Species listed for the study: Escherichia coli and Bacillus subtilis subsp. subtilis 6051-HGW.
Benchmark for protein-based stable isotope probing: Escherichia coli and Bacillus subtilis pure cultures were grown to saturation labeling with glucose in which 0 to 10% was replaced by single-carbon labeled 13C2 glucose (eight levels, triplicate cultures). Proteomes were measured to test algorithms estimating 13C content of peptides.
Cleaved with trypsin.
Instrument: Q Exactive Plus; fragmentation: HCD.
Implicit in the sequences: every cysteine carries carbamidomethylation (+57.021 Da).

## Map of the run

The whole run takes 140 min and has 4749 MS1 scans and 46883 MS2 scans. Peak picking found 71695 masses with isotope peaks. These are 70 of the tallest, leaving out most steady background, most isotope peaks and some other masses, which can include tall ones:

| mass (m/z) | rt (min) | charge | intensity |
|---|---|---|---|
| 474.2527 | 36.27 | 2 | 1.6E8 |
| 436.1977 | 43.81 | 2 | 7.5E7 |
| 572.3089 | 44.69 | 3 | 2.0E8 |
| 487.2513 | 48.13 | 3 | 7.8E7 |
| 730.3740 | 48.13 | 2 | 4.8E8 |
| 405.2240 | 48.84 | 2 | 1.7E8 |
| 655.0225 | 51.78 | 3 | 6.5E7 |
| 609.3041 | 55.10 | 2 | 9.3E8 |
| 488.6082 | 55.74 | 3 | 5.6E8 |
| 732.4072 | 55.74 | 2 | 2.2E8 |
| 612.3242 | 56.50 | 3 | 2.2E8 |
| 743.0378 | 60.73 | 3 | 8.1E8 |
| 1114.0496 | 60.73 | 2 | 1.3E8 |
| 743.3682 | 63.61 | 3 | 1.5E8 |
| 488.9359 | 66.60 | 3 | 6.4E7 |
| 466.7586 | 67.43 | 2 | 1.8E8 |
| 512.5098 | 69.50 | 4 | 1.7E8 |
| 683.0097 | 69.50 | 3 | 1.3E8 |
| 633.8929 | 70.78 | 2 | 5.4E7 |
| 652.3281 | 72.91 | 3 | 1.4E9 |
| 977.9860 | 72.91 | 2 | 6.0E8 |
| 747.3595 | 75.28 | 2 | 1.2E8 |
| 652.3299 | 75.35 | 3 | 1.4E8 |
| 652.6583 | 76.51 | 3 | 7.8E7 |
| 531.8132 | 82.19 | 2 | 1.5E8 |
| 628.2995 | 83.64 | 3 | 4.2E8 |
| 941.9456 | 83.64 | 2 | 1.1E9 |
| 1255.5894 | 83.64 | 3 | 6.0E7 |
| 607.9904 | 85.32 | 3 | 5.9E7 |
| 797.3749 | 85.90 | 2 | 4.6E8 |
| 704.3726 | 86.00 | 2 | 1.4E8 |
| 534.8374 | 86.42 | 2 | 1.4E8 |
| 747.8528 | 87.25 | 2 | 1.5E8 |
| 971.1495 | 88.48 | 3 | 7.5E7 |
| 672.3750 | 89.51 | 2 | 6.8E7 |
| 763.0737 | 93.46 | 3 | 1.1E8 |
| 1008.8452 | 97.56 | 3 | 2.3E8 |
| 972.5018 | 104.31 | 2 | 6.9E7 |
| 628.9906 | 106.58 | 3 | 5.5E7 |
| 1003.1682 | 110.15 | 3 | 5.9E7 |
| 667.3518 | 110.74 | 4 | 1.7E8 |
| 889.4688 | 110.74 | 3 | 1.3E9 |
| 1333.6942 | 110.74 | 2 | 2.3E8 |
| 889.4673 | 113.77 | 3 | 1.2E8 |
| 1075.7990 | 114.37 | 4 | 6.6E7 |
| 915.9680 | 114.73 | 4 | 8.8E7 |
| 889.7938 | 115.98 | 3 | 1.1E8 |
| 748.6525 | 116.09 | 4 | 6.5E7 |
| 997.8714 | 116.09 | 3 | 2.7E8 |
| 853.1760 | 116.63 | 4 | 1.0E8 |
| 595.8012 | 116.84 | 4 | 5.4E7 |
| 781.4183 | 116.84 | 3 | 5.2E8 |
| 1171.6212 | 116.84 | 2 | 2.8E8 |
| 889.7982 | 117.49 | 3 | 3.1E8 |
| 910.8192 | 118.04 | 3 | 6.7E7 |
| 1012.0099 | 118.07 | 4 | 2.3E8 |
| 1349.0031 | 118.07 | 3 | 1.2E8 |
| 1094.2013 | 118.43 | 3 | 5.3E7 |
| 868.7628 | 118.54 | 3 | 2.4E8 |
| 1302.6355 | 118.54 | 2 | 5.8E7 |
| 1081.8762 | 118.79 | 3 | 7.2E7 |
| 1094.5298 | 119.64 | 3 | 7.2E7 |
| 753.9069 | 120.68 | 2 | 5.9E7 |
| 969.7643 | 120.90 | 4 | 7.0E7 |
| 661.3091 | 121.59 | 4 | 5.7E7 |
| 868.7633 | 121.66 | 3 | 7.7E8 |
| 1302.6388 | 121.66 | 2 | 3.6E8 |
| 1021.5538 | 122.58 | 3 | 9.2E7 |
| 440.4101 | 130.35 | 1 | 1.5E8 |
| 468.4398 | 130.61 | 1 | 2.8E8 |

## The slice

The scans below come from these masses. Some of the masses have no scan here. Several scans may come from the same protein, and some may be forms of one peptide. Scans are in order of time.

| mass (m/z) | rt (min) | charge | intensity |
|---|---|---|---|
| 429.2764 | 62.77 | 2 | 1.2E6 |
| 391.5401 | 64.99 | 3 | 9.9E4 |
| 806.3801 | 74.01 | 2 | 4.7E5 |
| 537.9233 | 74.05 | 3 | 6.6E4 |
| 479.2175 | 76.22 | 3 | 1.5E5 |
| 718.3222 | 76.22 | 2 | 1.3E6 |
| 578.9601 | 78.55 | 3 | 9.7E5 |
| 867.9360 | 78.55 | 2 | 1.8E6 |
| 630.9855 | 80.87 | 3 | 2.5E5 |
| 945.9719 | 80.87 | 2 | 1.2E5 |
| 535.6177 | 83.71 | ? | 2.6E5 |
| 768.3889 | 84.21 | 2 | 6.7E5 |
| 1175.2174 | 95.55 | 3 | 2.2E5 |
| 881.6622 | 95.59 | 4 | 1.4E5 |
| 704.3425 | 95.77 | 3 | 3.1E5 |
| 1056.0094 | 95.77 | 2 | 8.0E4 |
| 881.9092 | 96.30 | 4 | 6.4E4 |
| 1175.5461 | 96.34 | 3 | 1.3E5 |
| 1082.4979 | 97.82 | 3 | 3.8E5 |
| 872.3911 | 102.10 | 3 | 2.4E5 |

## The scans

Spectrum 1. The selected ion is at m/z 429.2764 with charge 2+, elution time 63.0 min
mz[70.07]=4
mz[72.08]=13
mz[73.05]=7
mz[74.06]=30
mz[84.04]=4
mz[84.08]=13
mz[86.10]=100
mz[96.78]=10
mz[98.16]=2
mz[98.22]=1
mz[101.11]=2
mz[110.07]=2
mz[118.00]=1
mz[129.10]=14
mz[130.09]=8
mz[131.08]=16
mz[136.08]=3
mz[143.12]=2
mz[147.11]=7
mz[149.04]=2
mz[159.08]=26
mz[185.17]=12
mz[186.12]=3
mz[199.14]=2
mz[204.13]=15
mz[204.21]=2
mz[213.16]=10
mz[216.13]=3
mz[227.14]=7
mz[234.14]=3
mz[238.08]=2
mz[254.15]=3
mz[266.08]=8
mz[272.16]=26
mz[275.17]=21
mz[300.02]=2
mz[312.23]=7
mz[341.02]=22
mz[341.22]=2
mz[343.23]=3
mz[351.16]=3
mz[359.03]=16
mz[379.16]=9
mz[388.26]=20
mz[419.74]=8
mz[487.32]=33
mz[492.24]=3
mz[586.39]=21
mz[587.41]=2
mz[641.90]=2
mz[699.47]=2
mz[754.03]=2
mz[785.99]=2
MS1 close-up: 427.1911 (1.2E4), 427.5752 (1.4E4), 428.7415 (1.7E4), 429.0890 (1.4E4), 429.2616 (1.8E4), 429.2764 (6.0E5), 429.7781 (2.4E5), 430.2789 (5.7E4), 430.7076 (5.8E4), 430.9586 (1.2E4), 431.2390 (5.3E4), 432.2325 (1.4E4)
Interpreted peaks:
147.11	y1
204.13	y2
275.17	y3
388.26	y4
487.32	y5
586.39	y6
699.47	y7
159.08	b2
272.16	b3
129.10	y1-H2O
130.09	y1-NH3
186.12	y2-H2O
254.15	b3-H2O
74.06	a1
131.08	a2
185.17	int(LV-CO)
199.14	int(VV)
213.16	int(LV)
312.23	int(LVV)
341.22	int(VLAG)
72.08	immonium V
84.08	immonium K-NH3
86.10	immonium L/I
101.11	immonium K
Shortlist:
* TGLVVLAGK	99%
From: Aconitate hydratase A (citB, P09339)

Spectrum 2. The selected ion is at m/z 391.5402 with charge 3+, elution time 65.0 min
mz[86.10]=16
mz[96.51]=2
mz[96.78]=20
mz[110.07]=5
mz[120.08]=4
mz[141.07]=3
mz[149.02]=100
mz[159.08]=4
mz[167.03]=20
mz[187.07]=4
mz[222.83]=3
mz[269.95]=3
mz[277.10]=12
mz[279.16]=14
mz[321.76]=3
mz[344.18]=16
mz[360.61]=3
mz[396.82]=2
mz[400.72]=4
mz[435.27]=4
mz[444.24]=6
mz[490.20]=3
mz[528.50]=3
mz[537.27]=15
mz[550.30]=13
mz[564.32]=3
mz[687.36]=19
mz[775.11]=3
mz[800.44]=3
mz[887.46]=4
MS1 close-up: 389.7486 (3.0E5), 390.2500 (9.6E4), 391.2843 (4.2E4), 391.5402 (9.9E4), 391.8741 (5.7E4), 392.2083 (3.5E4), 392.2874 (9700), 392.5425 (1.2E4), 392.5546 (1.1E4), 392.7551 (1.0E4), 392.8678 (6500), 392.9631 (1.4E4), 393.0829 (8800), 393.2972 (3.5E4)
Interpreted peaks:
435.27	y3
550.30	y4
687.36	y5
344.18	y5^2+
800.44	y6
400.72	y6^2+
444.24	y7^2+
537.27	y9^2+
86.10	immonium L/I
110.07	immonium H
120.08	immonium F
Shortlist:
* VGESIHDIFR	99%
From: Ribonuclease J1 (rnjA, Q45493)

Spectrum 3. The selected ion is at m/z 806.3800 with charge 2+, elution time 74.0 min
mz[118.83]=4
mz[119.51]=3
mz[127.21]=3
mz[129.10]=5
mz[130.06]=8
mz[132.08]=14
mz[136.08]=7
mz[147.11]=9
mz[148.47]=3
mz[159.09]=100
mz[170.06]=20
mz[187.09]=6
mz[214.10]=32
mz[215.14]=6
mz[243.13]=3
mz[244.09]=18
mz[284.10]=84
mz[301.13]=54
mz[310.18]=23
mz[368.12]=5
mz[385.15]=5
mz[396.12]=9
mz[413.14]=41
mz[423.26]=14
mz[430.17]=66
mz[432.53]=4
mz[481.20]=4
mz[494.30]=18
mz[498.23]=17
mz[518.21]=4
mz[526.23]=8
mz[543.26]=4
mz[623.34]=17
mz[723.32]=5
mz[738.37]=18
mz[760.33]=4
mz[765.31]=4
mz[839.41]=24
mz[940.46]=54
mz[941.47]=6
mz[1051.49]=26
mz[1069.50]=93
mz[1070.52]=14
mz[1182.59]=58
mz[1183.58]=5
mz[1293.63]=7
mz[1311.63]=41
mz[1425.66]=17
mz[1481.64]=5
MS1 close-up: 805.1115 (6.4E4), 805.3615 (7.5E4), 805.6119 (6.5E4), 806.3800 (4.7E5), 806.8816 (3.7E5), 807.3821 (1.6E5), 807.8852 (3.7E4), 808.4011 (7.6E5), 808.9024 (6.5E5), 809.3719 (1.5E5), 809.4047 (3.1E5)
Interpreted peaks:
147.11	y1
310.18	y2
423.26	y3
494.30	y4
623.34	y5
738.37	y6
839.41	y7
940.46	y8
1069.50	y9
1182.59	y10
1311.63	y11
1425.66	y12
301.13	b2
430.17	b3
543.26	b4
129.10	y1-H2O
1051.49	y9-H2O
1293.63	y11-H2O
284.10	b2-NH3
413.14	b3-NH3
526.23	b4-NH3
215.14	int(EI-CO)
243.13	int(EI)
244.09	int(NE)
136.08	immonium Y
159.09	immonium W
Shortlist:
* WNEIETTDEALYK	99%
From: Aconitate hydratase A (citB, P09339)

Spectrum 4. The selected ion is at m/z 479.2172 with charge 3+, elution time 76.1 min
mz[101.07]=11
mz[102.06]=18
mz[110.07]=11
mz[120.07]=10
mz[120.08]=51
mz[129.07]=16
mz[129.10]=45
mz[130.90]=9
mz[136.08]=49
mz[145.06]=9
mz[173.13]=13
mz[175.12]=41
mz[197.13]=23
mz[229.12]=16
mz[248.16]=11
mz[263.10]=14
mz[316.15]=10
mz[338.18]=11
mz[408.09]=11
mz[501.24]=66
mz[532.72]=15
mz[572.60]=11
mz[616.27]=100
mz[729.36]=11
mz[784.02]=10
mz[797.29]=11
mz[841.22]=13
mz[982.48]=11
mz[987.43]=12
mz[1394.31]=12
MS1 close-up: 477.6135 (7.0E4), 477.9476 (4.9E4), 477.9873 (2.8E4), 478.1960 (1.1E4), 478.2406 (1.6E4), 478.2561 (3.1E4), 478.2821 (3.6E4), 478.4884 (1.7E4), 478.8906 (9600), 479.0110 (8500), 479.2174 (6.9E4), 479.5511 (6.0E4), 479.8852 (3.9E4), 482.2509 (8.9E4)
Interpreted peaks:
175.12	y1
338.18	y2
501.24	y3
616.27	y4
729.36	y5
263.10	b2
229.12	int(EV)
316.15	int(SEV)
102.06	immonium E
120.08	immonium F
136.08	immonium Y
Shortlist:
* FDSEVEIDYYR	99%
From: Aconitate hydratase A (citB, P09339)

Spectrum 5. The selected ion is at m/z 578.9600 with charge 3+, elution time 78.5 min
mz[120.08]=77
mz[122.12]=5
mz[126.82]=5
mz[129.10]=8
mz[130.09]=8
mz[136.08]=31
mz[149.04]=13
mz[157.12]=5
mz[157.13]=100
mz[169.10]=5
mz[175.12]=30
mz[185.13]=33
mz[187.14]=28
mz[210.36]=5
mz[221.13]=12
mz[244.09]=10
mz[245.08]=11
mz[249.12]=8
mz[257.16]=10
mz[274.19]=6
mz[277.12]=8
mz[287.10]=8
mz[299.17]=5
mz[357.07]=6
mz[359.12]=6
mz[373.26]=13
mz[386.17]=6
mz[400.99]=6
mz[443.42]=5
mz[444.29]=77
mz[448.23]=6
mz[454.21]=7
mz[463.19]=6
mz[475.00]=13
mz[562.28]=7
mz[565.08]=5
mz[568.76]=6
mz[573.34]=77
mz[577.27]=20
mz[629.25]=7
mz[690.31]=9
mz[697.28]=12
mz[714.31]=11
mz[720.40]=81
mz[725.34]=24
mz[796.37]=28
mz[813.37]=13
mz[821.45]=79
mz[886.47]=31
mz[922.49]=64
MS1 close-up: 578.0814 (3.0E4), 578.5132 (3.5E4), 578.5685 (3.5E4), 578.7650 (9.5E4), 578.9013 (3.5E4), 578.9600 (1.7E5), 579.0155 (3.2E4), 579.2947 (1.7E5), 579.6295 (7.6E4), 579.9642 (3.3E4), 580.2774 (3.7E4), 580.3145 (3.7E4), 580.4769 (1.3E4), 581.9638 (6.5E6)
Interpreted peaks:
175.12	y1
274.19	y2
373.26	y3
444.29	y4
573.34	y5
720.40	y6
821.45	y7
922.49	y8
185.13	b2
299.17	b3
714.31	b7
813.37	b8
257.16	y2-NH3
697.28	b7-NH3
157.13	a2
221.13	int(TF-CO)
244.09	int(NE)
245.08	int(ED)
249.12	int(TF)
277.12	int(FE)
287.10	int(DGN)
359.12	int(NED)
386.17	int(DGNV)
120.08	immonium F
Shortlist:
* AINEDGNVTTFEAVVR	99%
From: Aconitate hydratase A (citB, P09339)

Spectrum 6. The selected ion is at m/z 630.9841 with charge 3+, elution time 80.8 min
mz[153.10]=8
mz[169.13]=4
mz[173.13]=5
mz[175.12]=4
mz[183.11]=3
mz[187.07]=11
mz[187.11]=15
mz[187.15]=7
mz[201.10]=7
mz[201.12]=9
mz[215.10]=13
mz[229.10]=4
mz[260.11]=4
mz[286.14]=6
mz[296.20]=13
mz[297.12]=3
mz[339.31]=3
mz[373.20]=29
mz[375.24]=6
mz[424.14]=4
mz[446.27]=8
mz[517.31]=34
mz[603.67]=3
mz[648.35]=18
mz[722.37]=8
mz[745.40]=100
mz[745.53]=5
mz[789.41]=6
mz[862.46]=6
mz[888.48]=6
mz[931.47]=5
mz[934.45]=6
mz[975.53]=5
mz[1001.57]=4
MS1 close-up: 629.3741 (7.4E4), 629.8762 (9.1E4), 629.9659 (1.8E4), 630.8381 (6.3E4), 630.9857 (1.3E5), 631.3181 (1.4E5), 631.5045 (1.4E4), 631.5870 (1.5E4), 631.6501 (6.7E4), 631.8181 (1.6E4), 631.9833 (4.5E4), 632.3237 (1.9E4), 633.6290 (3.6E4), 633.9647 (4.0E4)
Interpreted peaks:
175.12	y1
375.24	y3
446.27	y4
517.31	y5
648.35	y6
373.20	y7^2+
931.47	y9
201.12	b2
745.40	b7
183.11	b2-H2O
296.20	b3-H2O
173.13	a2
187.07	int(GE)
201.10	int(PM-CO)
229.10	int(PM)
Shortlist:
* VTILCTGSQGEPMAALSR	99%
From: Ribonuclease J1 (rnjA, Q45493)

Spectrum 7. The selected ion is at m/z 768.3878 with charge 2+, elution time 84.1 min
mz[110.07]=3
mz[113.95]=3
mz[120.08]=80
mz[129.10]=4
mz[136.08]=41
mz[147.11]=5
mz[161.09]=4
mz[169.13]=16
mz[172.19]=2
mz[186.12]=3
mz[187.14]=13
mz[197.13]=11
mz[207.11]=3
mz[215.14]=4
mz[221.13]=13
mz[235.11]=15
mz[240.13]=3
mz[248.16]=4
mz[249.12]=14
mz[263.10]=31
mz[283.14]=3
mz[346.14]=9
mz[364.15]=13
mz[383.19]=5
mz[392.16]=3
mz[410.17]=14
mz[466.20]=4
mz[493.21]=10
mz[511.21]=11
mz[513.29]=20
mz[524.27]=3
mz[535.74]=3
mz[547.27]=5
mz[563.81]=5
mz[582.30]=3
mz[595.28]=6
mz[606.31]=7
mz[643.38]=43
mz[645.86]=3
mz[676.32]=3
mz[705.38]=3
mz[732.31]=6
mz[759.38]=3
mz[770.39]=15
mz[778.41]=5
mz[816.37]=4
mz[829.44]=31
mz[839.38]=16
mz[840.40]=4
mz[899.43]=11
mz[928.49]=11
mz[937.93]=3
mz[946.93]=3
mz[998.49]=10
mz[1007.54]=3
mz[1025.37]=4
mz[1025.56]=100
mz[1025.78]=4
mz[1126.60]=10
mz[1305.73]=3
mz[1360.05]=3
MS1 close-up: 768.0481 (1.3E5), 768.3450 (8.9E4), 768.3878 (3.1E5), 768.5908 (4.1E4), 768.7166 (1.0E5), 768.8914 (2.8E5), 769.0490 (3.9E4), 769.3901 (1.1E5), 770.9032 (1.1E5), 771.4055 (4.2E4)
Interpreted peaks:
147.11	y1
248.16	y2
643.38	y6
829.44	y8
1025.56	y10
513.29	y10^2+
1126.60	y11
563.81	y11^2+
263.10	b2
410.17	b3
511.21	b4
129.10	y1-H2O
1007.54	y10-H2O
392.16	b3-H2O
493.21	b4-H2O
235.11	a2
759.38	prec-H2O^2+
169.13	int(PV-CO)
187.14	int(LT-CO)
197.13	int(PV)
215.14	int(LT)
221.13	int(FT-CO)
249.12	int(FT)
283.14	int(PAN)
346.14	int(DFT-H2O)
364.15	int(DFT)
383.19	int(PVGE)
120.08	immonium F
Shortlist:
* FDFTPVGEPANLTK	99%
From: Ribonuclease J1 (rnjA, Q45493)

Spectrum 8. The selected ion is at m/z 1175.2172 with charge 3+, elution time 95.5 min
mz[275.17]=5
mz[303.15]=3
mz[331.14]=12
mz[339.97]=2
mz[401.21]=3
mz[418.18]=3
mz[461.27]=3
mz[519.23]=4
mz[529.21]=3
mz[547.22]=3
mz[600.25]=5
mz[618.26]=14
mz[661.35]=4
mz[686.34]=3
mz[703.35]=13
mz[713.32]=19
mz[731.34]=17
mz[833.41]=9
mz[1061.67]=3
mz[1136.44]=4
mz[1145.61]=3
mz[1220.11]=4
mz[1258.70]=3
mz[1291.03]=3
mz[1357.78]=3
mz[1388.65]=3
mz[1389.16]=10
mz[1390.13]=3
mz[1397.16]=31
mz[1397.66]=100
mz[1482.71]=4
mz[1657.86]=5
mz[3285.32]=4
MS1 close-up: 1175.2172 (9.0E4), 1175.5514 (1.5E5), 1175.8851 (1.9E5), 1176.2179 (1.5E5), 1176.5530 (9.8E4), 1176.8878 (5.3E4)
Interpreted peaks:
275.17	y3
461.27	y5
661.35	y7
833.41	y9
1145.61	y12
1258.70	y13
1357.78	y14
1657.86	y17
1397.16	y26^2+
401.21	b4
618.26	b6
731.34	b7
1388.65	y26-NH3^2+
600.25	b6-H2O
713.32	b7-H2O
703.35	a7
331.14	int(CGI)
1389.16	y26-NH3^2+ iso1
1397.66	y26^2+ iso1
Shortlist:
* LATDCGIPEENCFIMDNGEVLALKGDEASVAGK	90%
From: Ribonuclease J1 (rnjA, Q45493)

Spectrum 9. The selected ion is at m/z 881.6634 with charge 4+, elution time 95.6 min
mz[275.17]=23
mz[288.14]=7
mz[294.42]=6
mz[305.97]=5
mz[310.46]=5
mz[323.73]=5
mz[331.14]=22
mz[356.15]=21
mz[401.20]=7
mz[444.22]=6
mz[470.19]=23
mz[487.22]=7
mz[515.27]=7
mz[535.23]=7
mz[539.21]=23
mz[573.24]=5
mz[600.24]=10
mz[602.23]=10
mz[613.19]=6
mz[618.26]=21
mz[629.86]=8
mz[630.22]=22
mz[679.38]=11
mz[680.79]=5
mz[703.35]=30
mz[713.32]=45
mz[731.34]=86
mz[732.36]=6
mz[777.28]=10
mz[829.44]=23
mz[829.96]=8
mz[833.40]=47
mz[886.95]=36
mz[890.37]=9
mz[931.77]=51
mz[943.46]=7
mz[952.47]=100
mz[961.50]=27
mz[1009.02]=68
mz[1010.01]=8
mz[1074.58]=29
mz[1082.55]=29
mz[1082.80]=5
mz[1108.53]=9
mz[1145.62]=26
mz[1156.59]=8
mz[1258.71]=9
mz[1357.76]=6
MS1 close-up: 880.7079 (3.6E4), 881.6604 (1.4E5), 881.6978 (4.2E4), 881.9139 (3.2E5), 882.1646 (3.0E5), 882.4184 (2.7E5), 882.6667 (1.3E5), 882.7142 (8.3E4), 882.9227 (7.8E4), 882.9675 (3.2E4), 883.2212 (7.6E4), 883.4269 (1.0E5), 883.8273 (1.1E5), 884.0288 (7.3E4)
Same neutral mass as scan 8, in a different charge state and at about the same time. Shared peaks include scan 8's b4, b6, b7, y3, y9, y12, y13 and y14.
Interpreted peaks:
275.17	y3
833.40	y9
961.50	y10
1074.58	y11
1145.62	y12
1258.71	y13
629.86	y13^2+
1357.76	y14
679.38	y14^2+
829.44	y17^2+
886.95	y18^2+
952.47	y19^2+
1009.02	y20^2+
1082.55	y21^2+
931.77	y26^3+
401.20	b4
618.26	b6
731.34	b7
943.46	y19-H2O^2+
600.24	b6-H2O
713.32	b7-H2O
703.35	a7
331.14	int(CGI)
356.15	int(PEE)
470.19	int(PEEN)
630.22	int(PEENC)
777.28	int(PEENCF)
Shortlist:
* LATDCGIPEENCFIMDNGEVLALKGDEASVAGK	90%
From: Ribonuclease J1 (rnjA, Q45493)

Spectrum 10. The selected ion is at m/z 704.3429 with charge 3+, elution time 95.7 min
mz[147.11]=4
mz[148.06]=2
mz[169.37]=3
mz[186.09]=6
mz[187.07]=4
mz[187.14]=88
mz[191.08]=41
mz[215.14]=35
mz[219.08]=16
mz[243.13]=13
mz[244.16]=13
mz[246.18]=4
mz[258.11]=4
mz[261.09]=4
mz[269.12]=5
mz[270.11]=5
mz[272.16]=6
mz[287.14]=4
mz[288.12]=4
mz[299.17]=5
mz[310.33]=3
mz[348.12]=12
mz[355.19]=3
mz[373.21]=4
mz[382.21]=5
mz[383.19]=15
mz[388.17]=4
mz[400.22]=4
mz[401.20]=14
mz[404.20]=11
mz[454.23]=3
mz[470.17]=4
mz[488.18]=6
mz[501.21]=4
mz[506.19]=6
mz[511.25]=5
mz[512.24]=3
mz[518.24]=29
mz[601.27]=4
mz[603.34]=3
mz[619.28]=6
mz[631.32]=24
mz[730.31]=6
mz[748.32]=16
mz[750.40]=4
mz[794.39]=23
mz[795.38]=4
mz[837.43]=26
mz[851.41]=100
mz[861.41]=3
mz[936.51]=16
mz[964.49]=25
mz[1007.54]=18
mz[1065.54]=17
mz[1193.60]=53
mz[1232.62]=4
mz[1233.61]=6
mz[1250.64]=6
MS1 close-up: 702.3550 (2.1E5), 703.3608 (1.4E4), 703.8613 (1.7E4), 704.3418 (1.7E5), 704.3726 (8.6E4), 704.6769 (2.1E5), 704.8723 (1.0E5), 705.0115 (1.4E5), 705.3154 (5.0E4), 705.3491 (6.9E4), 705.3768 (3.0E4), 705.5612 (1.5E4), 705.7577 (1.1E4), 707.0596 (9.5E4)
Interpreted peaks:
147.11	y1
244.16	y2
404.20	y3
518.24	y4
631.32	y5
794.39	y6
851.41	y7
964.49	y8
1065.54	y9
1193.60	y10
1250.64	y11
219.08	b2
348.12	b3
506.19	b5
619.28	b6
748.32	b7
861.41	b8
501.21	y4-NH3
1232.62	y11-H2O
1233.61	y11-NH3
488.18	b5-H2O
601.27	b6-H2O
730.31	b7-H2O
191.08	a2
186.09	int(GQ)
243.13	int(IE)
261.09	int(ME)
269.12	int(GQT-H2O)
270.11	int(ESA-H2O)
287.14	int(GQT)
288.12	int(ESA)
299.17	int(IGQ)
388.17	int(INC)
400.22	int(IGQT)
Shortlist:
* SMESAIEIGQTLGYINCPK	99%
From: Ribonuclease J1 (rnjA, Q45493)
Further peaks fit a co-eluting peptide: TLGEAVSFVEEVK, charge 2, m/z 704.37; its peaks: b2 215.14, y2 246.18, b3 272.16, b4 401.20, y5 603.34, y6 750.40, y7 837.43, y8 936.51, y9 1007.54

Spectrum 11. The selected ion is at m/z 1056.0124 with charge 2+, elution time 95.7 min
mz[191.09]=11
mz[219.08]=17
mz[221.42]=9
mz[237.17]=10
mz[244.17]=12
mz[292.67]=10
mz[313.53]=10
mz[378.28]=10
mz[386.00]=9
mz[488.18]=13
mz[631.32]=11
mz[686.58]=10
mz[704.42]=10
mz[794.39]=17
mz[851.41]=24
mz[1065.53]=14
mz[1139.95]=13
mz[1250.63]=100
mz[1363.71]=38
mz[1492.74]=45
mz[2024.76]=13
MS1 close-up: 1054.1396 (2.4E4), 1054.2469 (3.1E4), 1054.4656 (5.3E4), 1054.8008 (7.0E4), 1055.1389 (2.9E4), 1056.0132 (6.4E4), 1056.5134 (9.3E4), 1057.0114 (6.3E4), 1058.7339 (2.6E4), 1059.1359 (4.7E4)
The same neutral mass as scan 10, in a different charge state and at about the same time. Shared peaks include scan 10's b2, y2, y5, y6, y7, y9 and y11.
Interpreted peaks:
244.17	y2
631.32	y5
794.39	y6
851.41	y7
1065.53	y9
1250.63	y11
1363.71	y12
1492.74	y13
219.08	b2
488.18	b5-H2O
191.09	a2
Shortlist:
* SMESAIEIGQTLGYINCPK	99%
From: Ribonuclease J1 (rnjA, Q45493)

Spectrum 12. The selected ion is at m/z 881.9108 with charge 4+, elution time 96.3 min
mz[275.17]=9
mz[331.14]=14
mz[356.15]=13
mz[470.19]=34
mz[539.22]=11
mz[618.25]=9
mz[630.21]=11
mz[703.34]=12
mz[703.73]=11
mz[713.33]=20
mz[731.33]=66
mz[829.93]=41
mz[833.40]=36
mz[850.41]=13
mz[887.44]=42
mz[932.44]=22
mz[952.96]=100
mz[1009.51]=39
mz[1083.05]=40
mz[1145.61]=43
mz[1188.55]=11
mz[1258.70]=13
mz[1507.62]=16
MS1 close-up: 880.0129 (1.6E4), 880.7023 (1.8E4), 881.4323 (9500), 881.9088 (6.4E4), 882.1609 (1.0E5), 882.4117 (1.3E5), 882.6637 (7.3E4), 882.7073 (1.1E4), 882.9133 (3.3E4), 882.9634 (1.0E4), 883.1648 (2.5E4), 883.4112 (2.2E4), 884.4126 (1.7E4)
Compared with scan 8, the neutral mass is about 0.98 Da heavier. The peaks in common include that scan's b6, b7, y3, y9, y12 and y13.
Interpreted peaks:
275.17	y3
833.40	y9
1145.61	y12
1258.70	y13
829.93	y17^2+
887.44	y18^2+
952.96	y19^2+
1009.51	y20^2+
1083.05	y21^2+
618.25	b6
731.33	b7
1507.62	b13
713.33	b7-H2O
703.34	a7
331.14	int(CGI)
356.15	int(PEE)
470.19	int(PEEN)
Shortlist:
* LATDCGIPEENCFIMDN(+0.98)GEVLALKGDEASVAGK	85%
From: Ribonuclease J1 (rnjA, Q45493)

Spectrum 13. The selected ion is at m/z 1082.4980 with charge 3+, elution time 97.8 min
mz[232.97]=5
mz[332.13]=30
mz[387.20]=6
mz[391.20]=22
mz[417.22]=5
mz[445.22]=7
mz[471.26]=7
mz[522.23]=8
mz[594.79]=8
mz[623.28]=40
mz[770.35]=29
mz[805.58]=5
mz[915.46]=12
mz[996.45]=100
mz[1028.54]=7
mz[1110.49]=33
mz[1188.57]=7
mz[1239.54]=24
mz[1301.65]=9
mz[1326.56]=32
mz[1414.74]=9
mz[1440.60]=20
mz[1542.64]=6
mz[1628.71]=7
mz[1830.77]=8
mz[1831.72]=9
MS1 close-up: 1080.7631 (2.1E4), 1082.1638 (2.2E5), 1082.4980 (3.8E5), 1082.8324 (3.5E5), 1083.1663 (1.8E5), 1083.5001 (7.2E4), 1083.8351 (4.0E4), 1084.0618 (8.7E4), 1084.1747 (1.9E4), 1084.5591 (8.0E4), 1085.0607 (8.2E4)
Interpreted peaks:
391.20	y3
522.23	y4
623.28	y5
770.35	y6
996.45	y8
1110.49	y9
1239.54	y10
1326.56	y11
1440.60	y12
1628.71	y14
1830.77	y16
332.13	b3
445.22	b4
915.46	b9
1028.54	b10
1188.57	b11
594.79	b11^2+
1301.65	b12
1414.74	b13
387.20	int(LCL)
Shortlist:
* MAEIGKEGVLCLLSDSTNSENPEFTMSER picked at isotope +1	98%
From: Ribonuclease J1 (rnjA, Q45493)

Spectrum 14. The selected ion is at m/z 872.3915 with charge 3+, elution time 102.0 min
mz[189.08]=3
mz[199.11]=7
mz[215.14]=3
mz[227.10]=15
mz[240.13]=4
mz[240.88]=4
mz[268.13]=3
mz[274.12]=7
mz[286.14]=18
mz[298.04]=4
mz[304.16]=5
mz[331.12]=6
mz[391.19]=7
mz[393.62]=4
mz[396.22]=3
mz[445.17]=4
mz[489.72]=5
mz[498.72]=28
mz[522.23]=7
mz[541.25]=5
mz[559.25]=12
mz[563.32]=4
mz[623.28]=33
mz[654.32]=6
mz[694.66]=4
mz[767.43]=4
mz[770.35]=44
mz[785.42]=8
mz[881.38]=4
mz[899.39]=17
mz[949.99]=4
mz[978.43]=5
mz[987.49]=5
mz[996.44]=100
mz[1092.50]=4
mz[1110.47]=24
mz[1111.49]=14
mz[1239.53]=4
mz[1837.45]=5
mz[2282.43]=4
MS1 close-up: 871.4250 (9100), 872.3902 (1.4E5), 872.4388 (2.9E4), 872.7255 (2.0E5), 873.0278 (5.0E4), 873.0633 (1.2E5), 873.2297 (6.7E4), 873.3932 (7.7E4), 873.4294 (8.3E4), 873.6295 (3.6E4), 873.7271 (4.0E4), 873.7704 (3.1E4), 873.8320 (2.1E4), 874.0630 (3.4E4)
Interpreted peaks:
304.16	y2
391.19	y3
522.23	y4
623.28	y5
770.35	y6
899.39	y7
996.44	y8
498.72	y8^2+
1110.47	y9
1239.53	y10
286.14	b3
559.25	b5
785.42	b7
987.49	b9
881.38	y7-H2O
978.43	y8-H2O
489.72	y8-H2O^2+
268.13	b3-H2O
654.32	b6-H2O
189.08	int(ST)
199.11	int(PE-CO)
227.10	int(PE)
274.12	int(LC)
331.12	int(NSE)
445.17	int(NSEN)
Shortlist:
* EGVLCLLSDSTNSENPEFTMSER	99%
From: Ribonuclease J1 (rnjA, Q45493)

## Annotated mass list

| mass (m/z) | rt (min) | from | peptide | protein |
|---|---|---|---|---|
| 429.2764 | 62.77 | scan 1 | TGLVVLAGK | citB |
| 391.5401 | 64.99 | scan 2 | VGESIHDIFR | rnjA |
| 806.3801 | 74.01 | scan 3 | WNEIETTDEALYK | citB |
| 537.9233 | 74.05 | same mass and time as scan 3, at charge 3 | WNEIETTDEALYK | citB |
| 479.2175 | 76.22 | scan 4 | FDSEVEIDYYR | citB |
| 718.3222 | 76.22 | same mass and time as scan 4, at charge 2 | FDSEVEIDYYR | citB |
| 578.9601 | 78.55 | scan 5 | AINEDGNVTTFEAVVR | citB |
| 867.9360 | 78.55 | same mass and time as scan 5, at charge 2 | AINEDGNVTTFEAVVR | citB |
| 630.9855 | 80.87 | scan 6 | VTILCTGSQGEPMAALSR | rnjA |
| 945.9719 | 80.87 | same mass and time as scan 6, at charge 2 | VTILCTGSQGEPMAALSR | rnjA |
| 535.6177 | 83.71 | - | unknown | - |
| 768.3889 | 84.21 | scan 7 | FDFTPVGEPANLTK | rnjA |
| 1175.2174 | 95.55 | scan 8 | LATDCGIPEENCFIMDNGEVLALKGDEASVAGK | rnjA |
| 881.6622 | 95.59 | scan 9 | LATDCGIPEENCFIMDNGEVLALKGDEASVAGK | rnjA |
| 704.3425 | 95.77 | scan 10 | SMESAIEIGQTLGYINCPK | rnjA |
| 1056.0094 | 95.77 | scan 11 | SMESAIEIGQTLGYINCPK | rnjA |
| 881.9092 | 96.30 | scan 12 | LATDCGIPEENCFIMDN(+0.98)GEVLALKGDEASVAGK | rnjA |
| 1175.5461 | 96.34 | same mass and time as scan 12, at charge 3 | LATDCGIPEENCFIMDN(+0.98)GEVLALKGDEASVAGK | rnjA |
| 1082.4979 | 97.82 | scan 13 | MAEIGKEGVLCLLSDSTNSENPEFTMSER picked at isotope +1 | rnjA |
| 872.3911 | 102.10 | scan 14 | EGVLCLLSDSTNSENPEFTMSER | rnjA |

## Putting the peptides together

- Scans 1, 3, 4 and 5: 4 peptides of Aconitate hydratase A (citB, P09339). These scans cover residues 636-648, 778-786 and 867-893 of its 909 residues.
- Scans 2, 6, 7, 8, 9, 10, 11, 12, 13 and 14: 7 peptides of Ribonuclease J1 (rnjA, Q45493). These scans cover residues 167-209, 211-220, 258-276, 293-310 and 402-434 of its 555 residues.